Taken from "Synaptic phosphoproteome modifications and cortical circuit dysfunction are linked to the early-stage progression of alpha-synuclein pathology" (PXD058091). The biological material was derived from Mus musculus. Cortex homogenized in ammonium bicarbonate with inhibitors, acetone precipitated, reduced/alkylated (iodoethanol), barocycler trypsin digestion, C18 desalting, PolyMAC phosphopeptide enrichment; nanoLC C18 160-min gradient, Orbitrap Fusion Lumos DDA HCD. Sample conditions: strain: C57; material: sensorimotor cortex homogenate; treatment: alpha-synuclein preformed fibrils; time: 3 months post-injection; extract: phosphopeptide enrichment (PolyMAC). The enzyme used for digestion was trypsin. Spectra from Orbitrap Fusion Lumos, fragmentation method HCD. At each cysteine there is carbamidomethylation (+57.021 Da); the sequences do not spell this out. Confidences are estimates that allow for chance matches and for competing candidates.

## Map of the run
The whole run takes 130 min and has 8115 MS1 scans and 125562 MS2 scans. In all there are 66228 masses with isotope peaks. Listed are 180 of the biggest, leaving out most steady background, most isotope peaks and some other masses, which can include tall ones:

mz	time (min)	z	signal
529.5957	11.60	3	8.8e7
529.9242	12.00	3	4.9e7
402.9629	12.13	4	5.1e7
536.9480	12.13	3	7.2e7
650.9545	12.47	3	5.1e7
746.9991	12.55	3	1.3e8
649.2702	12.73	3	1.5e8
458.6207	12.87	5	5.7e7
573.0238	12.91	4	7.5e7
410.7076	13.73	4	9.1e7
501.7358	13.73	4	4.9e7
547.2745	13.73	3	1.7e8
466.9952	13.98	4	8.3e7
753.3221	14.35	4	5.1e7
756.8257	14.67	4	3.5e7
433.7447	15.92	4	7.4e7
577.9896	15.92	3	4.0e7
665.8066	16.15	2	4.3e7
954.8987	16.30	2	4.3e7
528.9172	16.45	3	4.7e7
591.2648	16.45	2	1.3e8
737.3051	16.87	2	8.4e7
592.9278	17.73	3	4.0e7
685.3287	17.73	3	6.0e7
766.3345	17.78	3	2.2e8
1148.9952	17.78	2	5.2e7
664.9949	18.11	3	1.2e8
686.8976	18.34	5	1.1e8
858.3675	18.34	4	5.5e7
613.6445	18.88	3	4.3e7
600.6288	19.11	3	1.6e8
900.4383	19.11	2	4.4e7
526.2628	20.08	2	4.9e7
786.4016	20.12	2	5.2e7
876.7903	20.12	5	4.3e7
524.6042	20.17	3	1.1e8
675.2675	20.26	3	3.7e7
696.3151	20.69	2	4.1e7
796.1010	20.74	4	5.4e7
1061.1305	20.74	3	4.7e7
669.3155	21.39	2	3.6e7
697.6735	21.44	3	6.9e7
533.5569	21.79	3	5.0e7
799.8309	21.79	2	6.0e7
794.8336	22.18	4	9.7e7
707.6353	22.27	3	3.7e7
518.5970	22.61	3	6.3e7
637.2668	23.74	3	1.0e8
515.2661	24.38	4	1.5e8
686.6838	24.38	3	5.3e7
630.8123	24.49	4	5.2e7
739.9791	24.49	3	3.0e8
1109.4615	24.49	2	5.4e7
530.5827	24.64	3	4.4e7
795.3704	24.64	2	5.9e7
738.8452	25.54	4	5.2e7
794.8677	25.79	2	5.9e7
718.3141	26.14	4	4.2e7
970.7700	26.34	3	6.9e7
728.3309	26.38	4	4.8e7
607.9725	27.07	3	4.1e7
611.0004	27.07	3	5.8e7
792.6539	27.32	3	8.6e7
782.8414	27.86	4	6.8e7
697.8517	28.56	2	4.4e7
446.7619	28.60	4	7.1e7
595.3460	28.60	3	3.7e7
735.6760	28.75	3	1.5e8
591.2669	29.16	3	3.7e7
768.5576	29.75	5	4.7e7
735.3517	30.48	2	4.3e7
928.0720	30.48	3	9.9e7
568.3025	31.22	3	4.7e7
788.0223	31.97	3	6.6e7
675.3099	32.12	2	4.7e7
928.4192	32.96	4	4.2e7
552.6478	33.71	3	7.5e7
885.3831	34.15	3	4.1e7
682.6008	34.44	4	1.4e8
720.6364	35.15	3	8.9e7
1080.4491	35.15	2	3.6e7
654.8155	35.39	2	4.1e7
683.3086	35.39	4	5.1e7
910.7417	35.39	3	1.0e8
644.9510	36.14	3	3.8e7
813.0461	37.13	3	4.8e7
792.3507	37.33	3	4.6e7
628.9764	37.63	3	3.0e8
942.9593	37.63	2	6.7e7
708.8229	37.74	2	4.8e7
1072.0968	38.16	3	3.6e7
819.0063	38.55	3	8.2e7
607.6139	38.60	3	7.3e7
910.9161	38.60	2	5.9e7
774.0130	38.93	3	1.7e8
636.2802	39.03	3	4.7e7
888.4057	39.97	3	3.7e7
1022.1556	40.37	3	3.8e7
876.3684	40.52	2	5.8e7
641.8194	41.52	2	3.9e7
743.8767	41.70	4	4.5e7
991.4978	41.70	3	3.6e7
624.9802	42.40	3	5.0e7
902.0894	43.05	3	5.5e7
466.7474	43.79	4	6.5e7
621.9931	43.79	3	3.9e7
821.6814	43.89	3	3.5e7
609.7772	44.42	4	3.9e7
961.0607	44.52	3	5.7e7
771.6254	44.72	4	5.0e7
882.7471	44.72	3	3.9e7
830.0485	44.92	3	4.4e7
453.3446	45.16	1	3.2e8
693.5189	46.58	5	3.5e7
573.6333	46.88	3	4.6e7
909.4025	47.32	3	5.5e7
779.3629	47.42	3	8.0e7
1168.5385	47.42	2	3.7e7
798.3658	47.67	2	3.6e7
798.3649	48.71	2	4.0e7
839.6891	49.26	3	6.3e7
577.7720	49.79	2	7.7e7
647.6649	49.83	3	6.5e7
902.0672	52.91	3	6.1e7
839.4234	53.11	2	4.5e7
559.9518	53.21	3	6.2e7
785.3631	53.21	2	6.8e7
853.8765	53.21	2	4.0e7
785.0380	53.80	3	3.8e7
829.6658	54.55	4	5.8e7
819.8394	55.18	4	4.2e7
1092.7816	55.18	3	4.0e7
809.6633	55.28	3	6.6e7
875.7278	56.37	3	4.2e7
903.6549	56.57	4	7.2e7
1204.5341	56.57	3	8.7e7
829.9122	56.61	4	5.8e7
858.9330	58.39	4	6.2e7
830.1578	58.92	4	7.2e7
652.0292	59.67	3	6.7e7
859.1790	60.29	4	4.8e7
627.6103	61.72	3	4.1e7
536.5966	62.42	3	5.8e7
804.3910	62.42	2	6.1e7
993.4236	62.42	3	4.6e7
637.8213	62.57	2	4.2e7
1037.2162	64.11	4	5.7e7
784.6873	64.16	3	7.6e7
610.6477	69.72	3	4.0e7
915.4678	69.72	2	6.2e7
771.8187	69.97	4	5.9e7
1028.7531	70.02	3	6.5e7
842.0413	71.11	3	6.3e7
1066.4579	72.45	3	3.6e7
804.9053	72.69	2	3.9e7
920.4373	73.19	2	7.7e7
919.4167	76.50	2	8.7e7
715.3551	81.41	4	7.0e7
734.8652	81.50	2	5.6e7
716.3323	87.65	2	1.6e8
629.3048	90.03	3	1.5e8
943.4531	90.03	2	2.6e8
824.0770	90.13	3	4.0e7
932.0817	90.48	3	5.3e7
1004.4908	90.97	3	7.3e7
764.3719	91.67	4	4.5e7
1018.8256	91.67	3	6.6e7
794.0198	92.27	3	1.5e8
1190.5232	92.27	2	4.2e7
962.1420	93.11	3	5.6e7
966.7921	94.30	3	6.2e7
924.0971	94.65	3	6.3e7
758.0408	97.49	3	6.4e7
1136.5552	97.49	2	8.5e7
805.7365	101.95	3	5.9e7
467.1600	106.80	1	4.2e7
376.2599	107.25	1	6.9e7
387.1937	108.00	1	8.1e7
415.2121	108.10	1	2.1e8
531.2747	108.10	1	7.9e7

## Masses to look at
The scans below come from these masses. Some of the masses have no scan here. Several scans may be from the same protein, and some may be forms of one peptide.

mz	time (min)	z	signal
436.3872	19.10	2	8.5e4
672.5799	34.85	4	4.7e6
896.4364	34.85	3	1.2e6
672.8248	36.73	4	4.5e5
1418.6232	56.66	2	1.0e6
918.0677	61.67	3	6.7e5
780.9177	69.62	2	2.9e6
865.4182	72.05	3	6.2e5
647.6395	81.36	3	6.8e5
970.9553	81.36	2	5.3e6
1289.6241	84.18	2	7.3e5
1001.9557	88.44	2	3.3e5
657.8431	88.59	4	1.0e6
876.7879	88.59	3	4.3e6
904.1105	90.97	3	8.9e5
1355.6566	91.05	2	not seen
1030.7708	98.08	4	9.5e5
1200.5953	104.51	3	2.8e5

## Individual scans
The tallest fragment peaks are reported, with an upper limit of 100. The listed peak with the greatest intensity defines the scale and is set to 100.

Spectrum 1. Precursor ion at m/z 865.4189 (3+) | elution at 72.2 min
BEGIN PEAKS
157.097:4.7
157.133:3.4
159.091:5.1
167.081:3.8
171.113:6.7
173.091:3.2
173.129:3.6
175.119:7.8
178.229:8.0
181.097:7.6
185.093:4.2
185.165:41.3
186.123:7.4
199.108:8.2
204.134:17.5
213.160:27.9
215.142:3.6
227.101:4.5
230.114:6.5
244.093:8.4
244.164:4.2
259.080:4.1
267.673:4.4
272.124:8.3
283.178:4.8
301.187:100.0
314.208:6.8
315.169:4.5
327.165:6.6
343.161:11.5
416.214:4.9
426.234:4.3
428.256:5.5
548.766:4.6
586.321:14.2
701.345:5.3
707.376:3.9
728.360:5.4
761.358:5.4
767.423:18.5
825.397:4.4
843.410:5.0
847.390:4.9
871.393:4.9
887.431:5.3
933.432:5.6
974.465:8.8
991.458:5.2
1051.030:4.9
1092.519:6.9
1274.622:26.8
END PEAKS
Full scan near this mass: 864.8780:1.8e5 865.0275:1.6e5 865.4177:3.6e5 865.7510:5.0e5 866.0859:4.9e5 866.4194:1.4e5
Peak identities:
m/z 204.134: y2 +GK
m/z 301.187: y3 +P
m/z 416.214: y4 +D
m/z 586.321: y6 +GL
m/z 701.345: y7 +D
m/z 887.431: y8 +W
m/z 974.465: y9 +S
m/z 213.160: b2 +VL
m/z 314.208: b3 +T
m/z 186.123: y2-18
m/z 283.178: y3-18
m/z 185.165: a2
m/z 157.097: int. PS-28
m/z 167.081: int. PS-18
m/z 171.113: int. GL
m/z 181.097: int. TP-18
m/z 185.093: int. PS
m/z 199.108: int. TP
m/z 230.114: int. TQ
m/z 327.165: int. PTQ
m/z 426.234: int. PTQV
m/z 159.091: Imm-W
Rank 1: VLTPTQVM[Oxidation]NRPSS[Phospho]ISWDGLDPGK
ID confidence: about even, 40%
Also possible: VLTPTQVM[Oxidation]NRPS[Phospho]SISWDGLDPGK (less likely, 30%); VLTPT[Phospho]QVM[Oxidation]NRPSSISWDGLDPGK (less likely, 10%); other (less likely, 20%)
The fragments leave the site open.

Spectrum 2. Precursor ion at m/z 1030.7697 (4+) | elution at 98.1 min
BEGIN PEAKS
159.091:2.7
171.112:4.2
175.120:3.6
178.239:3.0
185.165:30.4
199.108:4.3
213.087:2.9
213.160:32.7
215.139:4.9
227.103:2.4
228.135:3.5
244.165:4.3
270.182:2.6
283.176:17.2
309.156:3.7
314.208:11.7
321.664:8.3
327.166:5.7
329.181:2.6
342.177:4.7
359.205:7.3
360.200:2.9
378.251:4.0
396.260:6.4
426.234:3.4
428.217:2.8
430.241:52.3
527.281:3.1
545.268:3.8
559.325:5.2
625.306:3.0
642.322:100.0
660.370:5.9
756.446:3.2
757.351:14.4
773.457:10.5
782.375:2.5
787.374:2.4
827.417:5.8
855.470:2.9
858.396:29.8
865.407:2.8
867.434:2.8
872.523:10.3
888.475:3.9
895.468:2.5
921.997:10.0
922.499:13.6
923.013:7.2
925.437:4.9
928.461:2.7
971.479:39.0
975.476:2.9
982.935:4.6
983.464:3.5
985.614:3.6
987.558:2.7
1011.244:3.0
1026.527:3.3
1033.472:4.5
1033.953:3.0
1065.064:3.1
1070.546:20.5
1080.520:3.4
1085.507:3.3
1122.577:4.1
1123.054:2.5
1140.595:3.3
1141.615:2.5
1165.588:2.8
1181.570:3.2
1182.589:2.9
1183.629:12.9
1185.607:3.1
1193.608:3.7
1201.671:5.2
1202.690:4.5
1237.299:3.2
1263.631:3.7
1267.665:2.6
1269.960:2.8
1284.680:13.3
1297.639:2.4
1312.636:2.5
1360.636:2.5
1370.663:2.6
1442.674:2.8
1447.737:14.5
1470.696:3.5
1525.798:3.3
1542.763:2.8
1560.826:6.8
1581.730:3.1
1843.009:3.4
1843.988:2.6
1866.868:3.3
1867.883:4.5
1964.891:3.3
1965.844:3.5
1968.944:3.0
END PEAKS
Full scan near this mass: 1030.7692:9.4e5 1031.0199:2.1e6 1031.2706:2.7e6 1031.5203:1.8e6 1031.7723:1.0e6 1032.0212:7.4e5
Peak identities:
m/z 175.120: y1 +R
m/z 359.205: y3 +PS
m/z 430.241: y4 +A
m/z 545.268: y5 +D
m/z 642.322: y6 +P
m/z 321.664: y6^2
m/z 757.351: y7 +D
m/z 858.396: y8 +T
m/z 971.479: y9 +L
m/z 1070.546: y10 +V
m/z 1183.629: y11 +L
m/z 1284.680: y12 +T
m/z 1447.737: y13 +Y
m/z 1560.826: y14 +L
m/z 1843.009: y17 +PGK
m/z 921.997: y17^2
m/z 213.160: b2 +VL
m/z 314.208: b3 +T
m/z 342.177: y3-17
m/z 1267.665: y12-17
m/z 185.165: a2
m/z 171.112: int. GL
m/z 199.108: int. TP
m/z 213.087: int. DP
m/z 215.139: int. LT
m/z 228.135: int. QV
m/z 283.176: int. PGK
m/z 309.156: int. PTQ-18
m/z 327.166: int. PTQ
m/z 329.181: int. TQV
m/z 396.260: int. PGKL
m/z 426.234: int. PTQV
m/z 428.217: int. TPTQ
m/z 559.325: int. PGKLY
m/z 660.370: int. PGKLYT
m/z 159.091: Imm-W
m/z 922.499: y17^2 isotope
Rank 1: VLTPTQVMNRPSSIS[Phospho]WDGLDPGKLYTLVLTDPDAPSR
ID confidence: less likely, 25%
Also possible: VLTPTQVMNRPSS[Phospho]ISWDGLDPGKLYTLVLTDPDAPSR (less likely, 20%); VLTPTQVMNRPS[Phospho]SISWDGLDPGKLYTLVLTDPDAPSR (less likely, 20%); VLTPT[Phospho]QVMNRPSSISWDGLDPGKLYTLVLTDPDAPSR (less likely, 20%); other (less likely, 15%)
The fragments leave the site open.

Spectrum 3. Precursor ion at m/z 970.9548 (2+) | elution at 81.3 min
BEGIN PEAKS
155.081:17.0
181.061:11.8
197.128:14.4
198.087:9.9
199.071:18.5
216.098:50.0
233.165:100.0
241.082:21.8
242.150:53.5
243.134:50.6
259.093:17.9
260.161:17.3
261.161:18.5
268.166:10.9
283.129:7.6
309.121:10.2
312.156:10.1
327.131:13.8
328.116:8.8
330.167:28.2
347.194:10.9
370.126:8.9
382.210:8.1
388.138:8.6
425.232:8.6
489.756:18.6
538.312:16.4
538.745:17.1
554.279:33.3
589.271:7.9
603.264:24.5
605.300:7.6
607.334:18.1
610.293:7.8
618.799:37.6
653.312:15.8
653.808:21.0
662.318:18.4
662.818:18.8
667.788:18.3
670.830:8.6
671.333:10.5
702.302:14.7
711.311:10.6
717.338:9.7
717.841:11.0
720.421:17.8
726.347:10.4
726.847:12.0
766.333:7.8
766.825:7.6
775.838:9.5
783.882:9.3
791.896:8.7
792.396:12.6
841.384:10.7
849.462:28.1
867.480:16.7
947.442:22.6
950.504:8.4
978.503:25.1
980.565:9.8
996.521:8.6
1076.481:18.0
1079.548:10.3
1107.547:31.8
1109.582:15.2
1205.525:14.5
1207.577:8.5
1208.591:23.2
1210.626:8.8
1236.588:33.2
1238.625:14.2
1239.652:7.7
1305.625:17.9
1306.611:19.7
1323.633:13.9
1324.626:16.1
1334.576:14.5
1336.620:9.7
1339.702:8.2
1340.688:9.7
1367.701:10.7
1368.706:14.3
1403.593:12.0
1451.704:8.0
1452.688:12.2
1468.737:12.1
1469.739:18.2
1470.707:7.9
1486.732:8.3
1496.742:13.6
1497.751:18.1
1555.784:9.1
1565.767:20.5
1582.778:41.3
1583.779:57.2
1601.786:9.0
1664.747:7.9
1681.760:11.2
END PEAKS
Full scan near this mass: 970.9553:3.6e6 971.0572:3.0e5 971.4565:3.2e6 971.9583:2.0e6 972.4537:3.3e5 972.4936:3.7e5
Peak identities:
m/z 260.161: y2 +QL
m/z 347.194: y3 +S
m/z 261.161: b2 +FI
m/z 1207.577: b10
m/z 1336.620: b11 +E
m/z 1681.760: b14 +EES
m/z 841.384: b14^2
m/z 242.150: y2-18
m/z 243.134: y2-17
m/z 330.167: y3-17
m/z 1582.778: y14-98
m/z 791.896: y14-98^2
m/z 867.480: b8-98
m/z 947.442: b8-18
m/z 980.565: b9-98
m/z 1367.701: b12-98
m/z 1496.742: b13-98
m/z 1583.779: b14-98
m/z 1664.747: b14-17
m/z 792.396: b14-98^2
m/z 233.165: a2
m/z 268.166: int. IPG
m/z 370.126: int. EEE-18
m/z 382.210: int. PGLN
m/z 388.138: int. EEE
m/z 538.312: int. PGLNR
m/z 1368.706: b12-98 isotope
m/z 1497.751: b13-98 isotope
Rank 1: FIPGLNRS[Phospho]LEEEESQL
ID confidence: almost certain, 99%

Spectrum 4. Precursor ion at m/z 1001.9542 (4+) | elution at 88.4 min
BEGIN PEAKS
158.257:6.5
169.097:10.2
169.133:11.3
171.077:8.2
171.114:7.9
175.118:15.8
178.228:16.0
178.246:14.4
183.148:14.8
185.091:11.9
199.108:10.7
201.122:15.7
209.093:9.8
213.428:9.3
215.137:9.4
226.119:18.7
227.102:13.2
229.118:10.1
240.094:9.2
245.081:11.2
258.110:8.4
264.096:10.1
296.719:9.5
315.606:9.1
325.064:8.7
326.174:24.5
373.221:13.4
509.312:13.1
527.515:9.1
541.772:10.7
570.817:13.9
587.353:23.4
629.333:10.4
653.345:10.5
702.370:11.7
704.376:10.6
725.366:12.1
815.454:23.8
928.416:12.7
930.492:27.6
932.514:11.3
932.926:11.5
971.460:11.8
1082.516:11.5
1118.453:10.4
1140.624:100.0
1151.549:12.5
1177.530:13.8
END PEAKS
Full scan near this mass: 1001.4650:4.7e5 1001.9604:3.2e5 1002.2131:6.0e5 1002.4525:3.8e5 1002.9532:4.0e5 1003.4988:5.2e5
Peak identities: nothing assigned
Rank 1: no peptide assigned

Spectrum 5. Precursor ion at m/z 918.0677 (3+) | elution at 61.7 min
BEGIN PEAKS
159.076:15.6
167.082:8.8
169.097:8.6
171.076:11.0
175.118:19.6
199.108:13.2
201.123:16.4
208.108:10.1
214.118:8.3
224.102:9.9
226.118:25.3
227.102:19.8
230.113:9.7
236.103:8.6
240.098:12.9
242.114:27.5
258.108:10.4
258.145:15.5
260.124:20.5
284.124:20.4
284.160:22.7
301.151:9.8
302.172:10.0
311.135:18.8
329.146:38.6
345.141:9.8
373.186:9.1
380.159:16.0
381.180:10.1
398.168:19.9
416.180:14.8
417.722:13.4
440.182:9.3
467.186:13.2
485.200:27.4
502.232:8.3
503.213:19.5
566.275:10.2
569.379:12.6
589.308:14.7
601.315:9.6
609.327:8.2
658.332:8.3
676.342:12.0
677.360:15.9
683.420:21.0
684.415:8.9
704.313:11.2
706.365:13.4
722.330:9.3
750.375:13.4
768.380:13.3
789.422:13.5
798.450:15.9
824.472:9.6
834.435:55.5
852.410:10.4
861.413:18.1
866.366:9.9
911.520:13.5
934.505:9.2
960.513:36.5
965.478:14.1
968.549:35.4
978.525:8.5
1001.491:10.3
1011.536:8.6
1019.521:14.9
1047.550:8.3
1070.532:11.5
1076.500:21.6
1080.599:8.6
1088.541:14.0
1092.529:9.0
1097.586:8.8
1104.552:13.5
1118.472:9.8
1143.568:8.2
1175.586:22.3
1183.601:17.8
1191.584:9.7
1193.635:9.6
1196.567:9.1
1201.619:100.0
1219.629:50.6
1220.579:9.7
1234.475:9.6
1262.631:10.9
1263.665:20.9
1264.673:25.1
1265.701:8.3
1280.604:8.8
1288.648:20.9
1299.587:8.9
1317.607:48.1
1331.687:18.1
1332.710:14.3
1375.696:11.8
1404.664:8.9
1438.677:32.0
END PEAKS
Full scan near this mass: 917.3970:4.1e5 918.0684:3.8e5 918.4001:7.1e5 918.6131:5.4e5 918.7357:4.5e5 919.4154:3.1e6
Peak identities:
m/z 175.118: y1 +R
m/z 569.379: y5
m/z 683.420: y6 +N
m/z 798.450: y7 +D
m/z 911.520: y8 +L
m/z 968.549: y9 +G
m/z 230.113: b2 +TQ
m/z 301.151: b3 +A
m/z 566.275: b5 +QH
m/z 1234.475: b11
m/z 284.124: b3-17
m/z 722.330: b7-98
m/z 503.213: b10-98^2
Rank 1: TQAQHSS[Phospho]PGEMASS[Phospho]PQGLDNPALLR
ID confidence: less likely, 35%
Also possible: TQAQHSS[Phospho]PGEMAS[Phospho]SPQGLDNPALLR (less likely, 20%); TQAQHS[Phospho]SPGEMASS[Phospho]PQGLDNPALLR (less likely, 15%); TQAQHSSPGEMAS[Phospho]S[Phospho]PQGLDNPALLR (less likely, 15%); other (less likely, 15%)
The fragments leave the site open.

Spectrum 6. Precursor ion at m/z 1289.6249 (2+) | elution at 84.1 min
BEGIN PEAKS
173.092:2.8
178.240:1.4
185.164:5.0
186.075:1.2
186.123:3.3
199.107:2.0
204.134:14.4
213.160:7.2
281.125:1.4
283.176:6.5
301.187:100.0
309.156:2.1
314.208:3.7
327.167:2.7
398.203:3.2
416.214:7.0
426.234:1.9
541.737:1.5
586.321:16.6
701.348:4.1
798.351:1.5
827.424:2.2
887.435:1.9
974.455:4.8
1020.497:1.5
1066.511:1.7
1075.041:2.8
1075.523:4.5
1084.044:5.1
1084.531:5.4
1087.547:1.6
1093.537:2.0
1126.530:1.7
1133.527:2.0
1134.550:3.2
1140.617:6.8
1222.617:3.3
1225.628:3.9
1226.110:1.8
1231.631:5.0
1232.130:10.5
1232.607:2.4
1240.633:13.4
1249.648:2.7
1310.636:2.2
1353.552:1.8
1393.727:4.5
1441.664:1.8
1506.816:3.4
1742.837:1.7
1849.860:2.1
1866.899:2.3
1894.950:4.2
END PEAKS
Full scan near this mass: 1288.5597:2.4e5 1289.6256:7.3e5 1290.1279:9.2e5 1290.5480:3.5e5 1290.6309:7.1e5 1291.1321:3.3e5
Peak identities:
m/z 204.134: y2 +GK
m/z 301.187: y3 +P
m/z 416.214: y4 +D
m/z 586.321: y6 +GL
m/z 701.348: y7 +D
m/z 887.435: y8 +W
m/z 974.455: y9 +S
m/z 1087.547: y10 +I
m/z 213.160: b2 +VL
m/z 314.208: b3 +T
m/z 1140.617: b10
m/z 186.123: y2-18
m/z 283.176: y3-18
m/z 398.203: y4-18
m/z 1084.044: y20-98^2
m/z 1134.550: y21-98^2
m/z 1393.727: b13-98
m/z 1506.816: b14-98
m/z 1894.950: b17-98
m/z 185.164: a2
m/z 1240.633: precursor-98^2
m/z 199.107: int. TP
m/z 309.156: int. PTQ-18
m/z 327.167: int. PTQ
m/z 426.234: int. PTQV
Rank 1: VLTPTQVMNRPS[Phospho]SISWDGLDPGK
ID confidence: about even, 50%
Also possible: VLTPTQVMNRPSS[Phospho]ISWDGLDPGK (about even, 50%)
The fragments leave the site open.

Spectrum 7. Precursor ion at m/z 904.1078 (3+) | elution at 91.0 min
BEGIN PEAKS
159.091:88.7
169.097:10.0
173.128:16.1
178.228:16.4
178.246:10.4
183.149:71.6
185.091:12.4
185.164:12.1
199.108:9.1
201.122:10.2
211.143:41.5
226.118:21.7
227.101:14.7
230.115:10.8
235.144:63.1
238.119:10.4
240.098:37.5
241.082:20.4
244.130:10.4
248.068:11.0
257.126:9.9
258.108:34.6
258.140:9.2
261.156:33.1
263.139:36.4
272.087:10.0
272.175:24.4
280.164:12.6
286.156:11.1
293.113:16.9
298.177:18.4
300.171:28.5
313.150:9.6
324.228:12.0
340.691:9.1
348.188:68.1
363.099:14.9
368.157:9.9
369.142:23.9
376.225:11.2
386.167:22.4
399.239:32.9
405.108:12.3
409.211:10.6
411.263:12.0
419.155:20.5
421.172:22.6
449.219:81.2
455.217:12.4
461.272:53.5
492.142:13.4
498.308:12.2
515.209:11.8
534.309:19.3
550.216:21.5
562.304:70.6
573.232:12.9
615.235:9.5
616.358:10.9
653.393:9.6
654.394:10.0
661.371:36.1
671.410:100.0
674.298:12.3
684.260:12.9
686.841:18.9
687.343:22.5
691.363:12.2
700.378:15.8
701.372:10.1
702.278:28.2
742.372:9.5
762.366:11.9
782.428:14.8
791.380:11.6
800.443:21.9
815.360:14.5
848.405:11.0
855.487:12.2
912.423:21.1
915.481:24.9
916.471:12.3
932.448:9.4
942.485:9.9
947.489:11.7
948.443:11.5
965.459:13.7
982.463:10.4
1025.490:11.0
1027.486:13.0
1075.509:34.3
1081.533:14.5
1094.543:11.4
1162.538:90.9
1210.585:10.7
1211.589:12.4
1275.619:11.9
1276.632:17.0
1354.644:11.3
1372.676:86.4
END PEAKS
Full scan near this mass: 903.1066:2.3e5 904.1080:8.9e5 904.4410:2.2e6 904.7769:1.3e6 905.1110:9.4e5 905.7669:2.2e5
Peak identities:
m/z 261.156: y2 +NK
m/z 348.188: y3 +S
m/z 461.272: y4 +L
m/z 671.410: y6 +PI
m/z 800.443: y7 +E
m/z 915.481: y8 +D
m/z 1075.509: y9 +C
m/z 1162.538: y10 +S
m/z 1275.619: y11 +L
m/z 1372.676: y12 +P
m/z 686.841: y12^2
m/z 263.139: b2 +YV
m/z 449.219: b3 +W
m/z 562.304: b4 +L
m/z 661.371: b5 +V
m/z 1081.533: b8 +YEQ
m/z 1210.585: b9 +E
m/z 244.130: y2-17
m/z 653.393: y6-18
m/z 235.144: a2
m/z 534.309: a4
m/z 173.128: int. LS-28
m/z 183.149: int. PL-28
m/z 199.108: int. EP-28
m/z 201.122: int. LS
m/z 211.143: int. PL
m/z 226.118: int. QP
m/z 227.101: int. EP
m/z 230.115: int. EQ-28
m/z 240.098: int. EQ-18
m/z 248.068: int. SC
m/z 258.108: int. EQ
m/z 272.175: int. WL-28
m/z 280.164: int. PLS-18
m/z 286.156: int. VW
m/z 293.113: int. YE
m/z 298.177: int. PLS
m/z 300.171: int. WL
m/z 324.228: int. PIL
m/z 363.099: int. SCD
m/z 368.157: int. QEQ-18
m/z 376.225: int. LVY
m/z 386.167: int. QEQ
m/z 399.239: int. VWL
m/z 405.108: int. CDE
m/z 411.263: int. PILS
m/z 421.172: int. YEQ
m/z 455.217: int. DEPI
m/z 492.142: int. SCDE
m/z 498.308: int. VWLV
m/z 515.209: int. EQEQ
m/z 550.216: int. YEQE
m/z 573.232: int. PLSCD
m/z 702.278: int. PLSCDE
m/z 159.091: Imm-W
m/z 687.343: y12^2 isotope
m/z 1211.589: b9 isotope
m/z 1276.632: y11 isotope
Rank 1: YVWLVYEQEQPLSCDEPILSNK
ID confidence: almost certain, 99%

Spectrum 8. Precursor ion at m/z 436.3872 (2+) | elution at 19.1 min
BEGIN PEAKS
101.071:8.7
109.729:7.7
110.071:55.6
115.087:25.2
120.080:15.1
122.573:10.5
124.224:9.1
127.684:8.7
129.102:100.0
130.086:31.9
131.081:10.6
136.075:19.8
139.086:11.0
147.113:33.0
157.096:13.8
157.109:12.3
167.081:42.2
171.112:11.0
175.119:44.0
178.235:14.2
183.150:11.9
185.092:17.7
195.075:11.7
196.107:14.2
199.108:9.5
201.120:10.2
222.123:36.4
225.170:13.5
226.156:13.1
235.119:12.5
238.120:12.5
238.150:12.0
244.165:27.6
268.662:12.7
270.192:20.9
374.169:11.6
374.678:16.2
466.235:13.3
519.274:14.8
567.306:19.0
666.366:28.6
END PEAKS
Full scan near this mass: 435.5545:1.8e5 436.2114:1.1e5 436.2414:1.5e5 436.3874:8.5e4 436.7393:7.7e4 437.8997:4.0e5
Peak identities: nothing assigned
Rank 1: unknown

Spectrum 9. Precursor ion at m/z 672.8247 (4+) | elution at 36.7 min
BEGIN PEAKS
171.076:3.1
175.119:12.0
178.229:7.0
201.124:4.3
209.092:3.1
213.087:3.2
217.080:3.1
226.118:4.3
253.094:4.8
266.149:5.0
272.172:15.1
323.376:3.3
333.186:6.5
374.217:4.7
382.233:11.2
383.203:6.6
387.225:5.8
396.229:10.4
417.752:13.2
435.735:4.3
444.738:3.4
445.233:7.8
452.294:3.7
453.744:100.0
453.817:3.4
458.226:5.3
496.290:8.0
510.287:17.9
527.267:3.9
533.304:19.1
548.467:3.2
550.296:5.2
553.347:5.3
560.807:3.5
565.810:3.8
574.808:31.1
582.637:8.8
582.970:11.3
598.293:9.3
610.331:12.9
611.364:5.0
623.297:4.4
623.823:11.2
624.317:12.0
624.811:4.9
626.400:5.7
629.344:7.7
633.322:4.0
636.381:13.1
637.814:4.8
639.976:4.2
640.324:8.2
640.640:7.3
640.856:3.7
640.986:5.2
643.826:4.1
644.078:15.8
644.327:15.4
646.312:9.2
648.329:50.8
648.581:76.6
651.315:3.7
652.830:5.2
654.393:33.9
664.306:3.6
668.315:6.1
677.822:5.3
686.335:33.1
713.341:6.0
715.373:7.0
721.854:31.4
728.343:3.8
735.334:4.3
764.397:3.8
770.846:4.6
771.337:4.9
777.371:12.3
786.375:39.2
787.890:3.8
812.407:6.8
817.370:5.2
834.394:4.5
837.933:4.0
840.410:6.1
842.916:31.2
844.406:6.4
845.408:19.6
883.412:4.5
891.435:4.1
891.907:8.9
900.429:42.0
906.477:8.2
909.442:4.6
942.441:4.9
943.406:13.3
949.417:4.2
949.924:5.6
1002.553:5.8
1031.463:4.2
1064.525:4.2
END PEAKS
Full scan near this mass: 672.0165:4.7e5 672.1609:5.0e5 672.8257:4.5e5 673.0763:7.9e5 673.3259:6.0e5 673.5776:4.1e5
Peak identities:
m/z 175.119: y1 +R
m/z 333.186: y3 +AS
m/z 533.304: y5 +SL
m/z 648.329: y6 +D
m/z 943.406: y8 +S[Phospho]Q
m/z 735.334: y13^2
m/z 770.846: y14^2 +A
m/z 891.907: y16^2 +LE
m/z 949.417: y17^2 +D
m/z 452.294: b4
m/z 553.347: b5 +T
m/z 654.393: b6 +T
m/z 396.229: b7^2 +H
m/z 906.477: b8 +D
m/z 453.744: b8^2
m/z 510.287: b9^2 +L
m/z 574.808: b10^2 +E
m/z 610.331: b11^2 +A
m/z 582.637: b16^3
m/z 845.408: y8-98
m/z 1031.463: y10-98
m/z 637.814: y12-98^2
m/z 686.335: y13-98^2
m/z 721.854: y14-98^2
m/z 786.375: y15-98^2
m/z 842.916: y16-98^2
m/z 900.429: y17-98^2
m/z 636.381: b6-18
m/z 387.225: b7-18^2
m/z 444.738: b8-18^2
m/z 445.233: b8-17^2
m/z 1002.553: b9-17
m/z 565.810: b10-18^2
m/z 626.400: a6
m/z 668.315: precursor-18^4
m/z 201.124: int. VT
m/z 253.094: int. HD
m/z 582.970: b16^3 isotope
m/z 949.924: y17^2 isotope
Rank 1: RPVVTTHDLEAPSRAN[Deamidated]S[Phospho]QDSLASR
ID confidence: about even, 60%
Also possible: RPVVTTHDLEAPSRANS[Phospho]Q[Deamidated]DSLASR (less likely, 30%)

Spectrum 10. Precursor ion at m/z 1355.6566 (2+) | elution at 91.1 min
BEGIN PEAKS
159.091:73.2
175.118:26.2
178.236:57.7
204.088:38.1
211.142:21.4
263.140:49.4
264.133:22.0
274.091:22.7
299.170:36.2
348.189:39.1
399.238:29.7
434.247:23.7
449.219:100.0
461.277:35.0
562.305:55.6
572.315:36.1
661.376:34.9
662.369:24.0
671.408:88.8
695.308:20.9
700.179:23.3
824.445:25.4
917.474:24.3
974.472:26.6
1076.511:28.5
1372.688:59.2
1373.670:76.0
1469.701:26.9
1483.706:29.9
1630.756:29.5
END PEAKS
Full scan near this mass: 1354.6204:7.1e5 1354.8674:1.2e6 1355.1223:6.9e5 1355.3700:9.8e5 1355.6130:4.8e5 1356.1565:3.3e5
The same neutral mass as scan 7, at another charge and at about the same time. The peaks in common include scan 7's b2, b3, b4, b5, y3, y4, y6 and y12.
Peak identities:
m/z 348.189: y3 +SNK
m/z 461.277: y4 +L
m/z 671.408: y6 +PI
m/z 1372.688: y12
m/z 263.140: b2 +YV
m/z 449.219: b3 +W
m/z 562.305: b4 +L
m/z 661.376: b5 +V
m/z 824.445: b6 +Y
m/z 1483.706: y13-17
m/z 399.238: int. VWL
m/z 159.091: Imm-W
Rank 1: YVWLVYEQEQPLSCDEPILSNK
ID confidence: highly likely, 90%

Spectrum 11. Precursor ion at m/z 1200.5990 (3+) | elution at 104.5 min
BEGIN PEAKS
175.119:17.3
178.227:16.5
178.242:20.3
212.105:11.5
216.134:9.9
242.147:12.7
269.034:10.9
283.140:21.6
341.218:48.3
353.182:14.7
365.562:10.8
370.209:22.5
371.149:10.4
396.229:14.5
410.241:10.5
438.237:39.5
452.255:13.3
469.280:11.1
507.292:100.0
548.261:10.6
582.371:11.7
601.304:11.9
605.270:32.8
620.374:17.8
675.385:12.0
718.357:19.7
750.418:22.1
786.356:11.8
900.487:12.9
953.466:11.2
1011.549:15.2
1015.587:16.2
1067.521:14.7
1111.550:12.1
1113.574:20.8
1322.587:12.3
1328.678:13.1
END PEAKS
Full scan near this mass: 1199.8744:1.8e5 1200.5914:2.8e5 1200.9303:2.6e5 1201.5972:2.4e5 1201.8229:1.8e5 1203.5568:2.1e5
Peak identities:
m/z 341.218: y3 +PPK
m/z 605.270: y5 +PS[Phospho]
m/z 718.357: y6 +L
m/z 1113.574: y10
m/z 242.147: b2 +QL
m/z 370.209: b3 +Q
m/z 469.280: b4 +V
m/z 582.371: b5 +I
m/z 1011.549: b9
m/z 410.241: y4-98
m/z 507.292: y5-98
m/z 620.374: y6-98
m/z 1015.587: y10-98
m/z 353.182: b3-17
m/z 452.255: b4-17
m/z 750.418: b7-17
m/z 212.105: int. PN
m/z 283.140: int. PNA
Rank 1: QLQVINAMIDPDGTLEALNNMGFPNAILPS[Phospho]PPK isolated at M+1
ID confidence: more likely than not, 80%
Also possible: other (less likely, 20%)

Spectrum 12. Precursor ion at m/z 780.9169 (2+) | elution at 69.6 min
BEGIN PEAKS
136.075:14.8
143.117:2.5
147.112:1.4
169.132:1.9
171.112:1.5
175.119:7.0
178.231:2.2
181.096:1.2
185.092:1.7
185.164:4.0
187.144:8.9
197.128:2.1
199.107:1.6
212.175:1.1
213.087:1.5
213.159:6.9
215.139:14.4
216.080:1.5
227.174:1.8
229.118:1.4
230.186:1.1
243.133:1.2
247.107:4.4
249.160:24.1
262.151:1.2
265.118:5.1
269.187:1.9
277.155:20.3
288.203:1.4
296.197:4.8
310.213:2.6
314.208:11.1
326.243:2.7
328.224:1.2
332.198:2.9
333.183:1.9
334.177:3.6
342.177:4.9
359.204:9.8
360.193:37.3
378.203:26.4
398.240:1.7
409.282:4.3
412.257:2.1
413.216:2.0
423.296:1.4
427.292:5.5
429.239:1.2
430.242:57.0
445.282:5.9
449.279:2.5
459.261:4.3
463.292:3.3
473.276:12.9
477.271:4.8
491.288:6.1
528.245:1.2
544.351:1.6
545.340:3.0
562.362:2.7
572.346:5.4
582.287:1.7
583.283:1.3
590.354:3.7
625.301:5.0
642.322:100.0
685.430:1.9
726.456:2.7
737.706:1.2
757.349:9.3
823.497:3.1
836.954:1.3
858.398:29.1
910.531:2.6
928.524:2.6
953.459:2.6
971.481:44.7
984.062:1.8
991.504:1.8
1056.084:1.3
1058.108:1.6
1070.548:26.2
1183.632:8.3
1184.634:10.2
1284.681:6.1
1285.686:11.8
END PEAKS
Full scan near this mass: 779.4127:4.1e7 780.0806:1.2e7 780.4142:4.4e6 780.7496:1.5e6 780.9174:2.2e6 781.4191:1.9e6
Peak identities:
m/z 175.119: y1 +R
m/z 262.151: y2 +S
m/z 359.204: y3 +P
m/z 430.242: y4 +A
m/z 642.322: y6 +PD
m/z 757.349: y7 +D
m/z 858.398: y8 +T
m/z 971.481: y9 +L
m/z 1070.548: y10 +V
m/z 1183.632: y11 +L
m/z 1284.681: y12 +T
m/z 277.155: b2 +LY
m/z 378.203: b3 +T
m/z 491.288: b4 +L
m/z 590.354: b5 +V
m/z 342.177: y3-17
m/z 413.216: y4-17
m/z 528.245: y5-17
m/z 625.301: y6-17
m/z 360.193: b3-18
m/z 473.276: b4-18
m/z 572.346: b5-18
m/z 685.430: b6-18
m/z 249.160: a2
m/z 463.292: a4
m/z 562.362: a5
m/z 185.092: int. PS
m/z 185.164: int. LV-28
m/z 187.144: int. TL-28
m/z 197.128: int. TL-18
m/z 213.087: int. DP
m/z 213.159: int. LV
m/z 215.139: int. TL
m/z 247.107: int. YT-18
m/z 265.118: int. YT
m/z 296.197: int. TLV-18
m/z 314.208: int. TLV
m/z 326.243: int. LVL
m/z 427.292: int. TLVL
m/z 477.271: int. YTLV
m/z 136.075: Imm-Y
m/z 1184.634: y11 isotope
Rank 1: LYTLVLTDPDAPSR
ID confidence: almost certain, 99%

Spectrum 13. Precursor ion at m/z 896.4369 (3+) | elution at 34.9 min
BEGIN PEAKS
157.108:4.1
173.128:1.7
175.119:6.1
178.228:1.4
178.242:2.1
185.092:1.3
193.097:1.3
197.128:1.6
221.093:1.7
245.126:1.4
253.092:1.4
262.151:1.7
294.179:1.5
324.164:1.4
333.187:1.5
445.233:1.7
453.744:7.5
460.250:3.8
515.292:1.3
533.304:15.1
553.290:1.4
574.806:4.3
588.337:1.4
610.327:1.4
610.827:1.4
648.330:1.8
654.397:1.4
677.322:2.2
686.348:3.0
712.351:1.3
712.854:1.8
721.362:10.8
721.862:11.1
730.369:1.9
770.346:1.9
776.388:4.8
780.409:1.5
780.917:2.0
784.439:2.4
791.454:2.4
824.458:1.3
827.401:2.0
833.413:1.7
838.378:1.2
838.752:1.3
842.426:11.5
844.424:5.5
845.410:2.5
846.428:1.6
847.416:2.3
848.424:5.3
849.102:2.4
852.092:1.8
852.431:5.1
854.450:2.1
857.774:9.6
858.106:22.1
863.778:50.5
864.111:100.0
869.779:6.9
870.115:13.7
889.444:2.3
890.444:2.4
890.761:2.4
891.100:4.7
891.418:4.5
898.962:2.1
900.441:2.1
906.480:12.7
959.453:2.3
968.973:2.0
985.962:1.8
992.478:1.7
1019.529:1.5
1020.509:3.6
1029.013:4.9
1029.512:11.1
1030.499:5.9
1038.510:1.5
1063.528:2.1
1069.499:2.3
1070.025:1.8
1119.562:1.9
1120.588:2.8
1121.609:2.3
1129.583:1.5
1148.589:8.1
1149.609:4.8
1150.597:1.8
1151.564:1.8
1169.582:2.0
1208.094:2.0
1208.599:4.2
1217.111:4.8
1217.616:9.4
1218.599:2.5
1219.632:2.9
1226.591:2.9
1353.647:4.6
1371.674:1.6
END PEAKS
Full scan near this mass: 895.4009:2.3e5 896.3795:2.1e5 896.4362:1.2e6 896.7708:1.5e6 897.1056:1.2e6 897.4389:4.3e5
Peak identities:
m/z 175.119: y1 +R
m/z 262.151: y2 +S
m/z 333.187: y3 +A
m/z 533.304: y5 +SL
m/z 648.330: y6 +D
m/z 776.388: y7 +Q
m/z 770.346: y14^2
m/z 891.418: y16^2 +LE
m/z 654.397: b6
m/z 791.454: b7 +H
m/z 906.480: b8 +D
m/z 453.744: b8^2
m/z 1148.589: b10 +LE
m/z 574.806: b10^2
m/z 1219.632: b11 +A
m/z 610.327: b11^2
m/z 780.409: b14^2 +PSR
m/z 157.108: y1-18
m/z 245.126: y2-17
m/z 515.292: y5-18
m/z 845.410: y8-98
m/z 959.453: y9-98
m/z 1030.499: y10-98
m/z 721.362: y14-98^2
m/z 842.426: y16-98^2
m/z 1217.111: y23-98^2
m/z 889.444: b8-17
m/z 445.233: b8-17^2
m/z 1029.013: b19-98^2
m/z 1069.499: b19-17^2
m/z 1208.094: b23-98^2
m/z 863.778: precursor-98^3
m/z 890.444: precursor-18^3
m/z 890.761: precursor-17^3
m/z 610.827: b11^2 isotope
m/z 721.862: y14-98^2 isotope
m/z 780.917: b14^2 isotope
m/z 864.111: precursor-98^3 isotope
m/z 891.100: precursor-17^3 isotope
m/z 1029.512: b19-98^2 isotope
m/z 1208.599: b23-98^2 isotope
m/z 1217.616: y23-98^2 isotope
Rank 1: RPVVTTHDLEAPSRANS[Phospho]QDSLASR
ID confidence: almost certain, 99%

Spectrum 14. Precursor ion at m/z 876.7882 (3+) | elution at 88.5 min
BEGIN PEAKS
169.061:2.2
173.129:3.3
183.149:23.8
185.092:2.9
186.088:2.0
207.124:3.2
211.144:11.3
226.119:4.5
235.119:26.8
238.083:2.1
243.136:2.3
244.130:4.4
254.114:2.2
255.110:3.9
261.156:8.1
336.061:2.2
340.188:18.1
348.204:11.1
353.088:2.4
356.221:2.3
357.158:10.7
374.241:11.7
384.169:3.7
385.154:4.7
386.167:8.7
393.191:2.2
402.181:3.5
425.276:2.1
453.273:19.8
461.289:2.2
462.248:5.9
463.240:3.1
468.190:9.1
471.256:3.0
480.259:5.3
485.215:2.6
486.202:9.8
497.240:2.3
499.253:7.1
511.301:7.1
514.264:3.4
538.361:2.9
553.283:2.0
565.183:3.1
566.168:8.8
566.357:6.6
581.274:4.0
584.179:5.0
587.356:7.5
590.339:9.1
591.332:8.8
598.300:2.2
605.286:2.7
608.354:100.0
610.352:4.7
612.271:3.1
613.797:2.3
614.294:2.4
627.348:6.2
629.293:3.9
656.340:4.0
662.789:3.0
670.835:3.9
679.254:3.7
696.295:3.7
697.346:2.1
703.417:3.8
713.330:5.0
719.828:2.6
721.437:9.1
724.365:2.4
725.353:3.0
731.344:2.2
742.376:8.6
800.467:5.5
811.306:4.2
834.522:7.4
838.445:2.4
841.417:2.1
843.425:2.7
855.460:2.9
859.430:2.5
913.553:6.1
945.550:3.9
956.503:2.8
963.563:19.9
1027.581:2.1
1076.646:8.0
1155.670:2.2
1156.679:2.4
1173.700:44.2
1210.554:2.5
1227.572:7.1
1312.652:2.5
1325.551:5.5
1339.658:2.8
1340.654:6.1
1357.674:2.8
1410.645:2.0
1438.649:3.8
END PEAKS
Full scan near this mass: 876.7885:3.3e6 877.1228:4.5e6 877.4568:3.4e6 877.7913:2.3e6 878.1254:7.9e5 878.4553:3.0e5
Peak identities:
m/z 261.156: y2 +NK
m/z 374.241: y3 +I
m/z 511.301: y4 +H
m/z 608.354: y5 +P
m/z 721.437: y6 +I
m/z 834.522: y7 +L
m/z 963.563: y8 +E
m/z 1076.646: y9 +I
m/z 1173.700: y10 +P
m/z 587.356: y10^2
m/z 186.088: b2 +QG
m/z 353.088: b3 +S[Phospho]
m/z 244.130: y2-17
m/z 591.332: y5-17
m/z 945.550: y8-18
m/z 1156.679: y10-17
m/z 169.061: b2-17
m/z 255.110: b3-98
m/z 336.061: b3-17
m/z 402.181: b4-98
m/z 584.179: b5-17
m/z 731.344: b7-98
m/z 811.306: b7-18
m/z 859.430: b8-98
m/z 1325.551: b12-17
m/z 662.789: b12-18^2
m/z 1357.674: b13-98
m/z 183.149: int. IP-28
m/z 185.092: int. PS
m/z 207.124: int. PH-28
m/z 211.144: int. IP
m/z 235.119: int. PH
m/z 243.136: int. IE
m/z 340.188: int. PIE
m/z 348.204: int. IPH
m/z 356.221: int. IEL
m/z 386.167: int. PSSN
m/z 453.273: int. IPIE
m/z 461.289: int. LIPH
m/z 462.248: int. PHIN
m/z 499.253: int. PSSNI
m/z 566.357: int. PIELI
Rank 1: QGS[Phospho]FTIDKPSSNIPIELIPHINK
ID confidence: highly likely, 95%

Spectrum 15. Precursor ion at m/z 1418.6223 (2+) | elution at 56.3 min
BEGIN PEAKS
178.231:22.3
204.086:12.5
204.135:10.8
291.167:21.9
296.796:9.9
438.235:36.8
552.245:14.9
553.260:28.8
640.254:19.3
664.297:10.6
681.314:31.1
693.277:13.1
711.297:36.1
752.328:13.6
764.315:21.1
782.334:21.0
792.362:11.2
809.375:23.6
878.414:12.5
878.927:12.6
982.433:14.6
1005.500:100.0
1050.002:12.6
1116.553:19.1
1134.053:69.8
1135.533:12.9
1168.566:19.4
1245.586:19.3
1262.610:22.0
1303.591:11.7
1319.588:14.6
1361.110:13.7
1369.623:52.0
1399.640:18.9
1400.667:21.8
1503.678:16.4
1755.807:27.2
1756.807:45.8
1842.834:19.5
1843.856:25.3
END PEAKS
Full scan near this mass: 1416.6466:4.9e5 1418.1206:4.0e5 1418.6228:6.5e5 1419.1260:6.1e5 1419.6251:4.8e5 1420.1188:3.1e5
Peak identities: nothing assigned
Rank 1: not identified

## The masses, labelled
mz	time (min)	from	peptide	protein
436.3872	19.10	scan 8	unknown	-
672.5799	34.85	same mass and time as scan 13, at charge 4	RPVVTTHDLEAPSRANS[Phospho]QDSLASR	Map1s
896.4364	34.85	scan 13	RPVVTTHDLEAPSRANS[Phospho]QDSLASR	Map1s
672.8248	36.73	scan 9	RPVVTTHDLEAPSRAN[Deamidated]S[Phospho]QDSLASR (uncertain)	Map1s
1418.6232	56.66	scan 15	unknown	-
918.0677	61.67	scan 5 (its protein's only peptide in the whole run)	TQAQHSS[Phospho]PGEMASS[Phospho]PQGLDNPALLR (only a guess)	Ddi2, if the peptide is right (rests on one peptide)
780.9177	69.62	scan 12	LYTLVLTDPDAPSR	Pebp1
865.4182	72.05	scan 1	VLTPTQVM[Oxidation]NRPSS[Phospho]ISWDGLDPGK (site uncertain)	Pebp1
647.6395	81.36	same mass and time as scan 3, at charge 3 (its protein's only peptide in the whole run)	FIPGLNRS[Phospho]LEEEESQL	Tamalin (rests on one peptide)
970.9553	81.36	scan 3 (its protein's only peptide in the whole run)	FIPGLNRS[Phospho]LEEEESQL	Tamalin (rests on one peptide)
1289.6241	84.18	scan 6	VLTPTQVMNRPS[Phospho]SISWDGLDPGK (site uncertain)	Pebp1
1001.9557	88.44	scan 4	unknown	-
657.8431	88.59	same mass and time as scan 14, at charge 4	QGS[Phospho]FTIDKPSSNIPIELIPHINK	Cep170
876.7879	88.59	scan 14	QGS[Phospho]FTIDKPSSNIPIELIPHINK	Cep170
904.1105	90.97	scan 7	YVWLVYEQEQPLSCDEPILSNK	Pebp1
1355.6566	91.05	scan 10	YVWLVYEQEQPLSCDEPILSNK	Pebp1
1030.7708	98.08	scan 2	VLTPTQVMNRPSSIS[Phospho]WDGLDPGKLYTLVLTDPDAPSR (site uncertain)	Pebp1
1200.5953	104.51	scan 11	QLQVINAMIDPDGTLEALNNMGFPNAILPS[Phospho]PPK isolated at M+1 (uncertain)	Cep170, if the peptide is right

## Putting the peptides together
- Scans 1, 2, 6, 7, 10 and 12: 4 peptides of Phosphatidylethanolamine-binding protein 1 (Pebp1, P70296). These scans cover residues 40-76 and 120-141 of its 187 residues.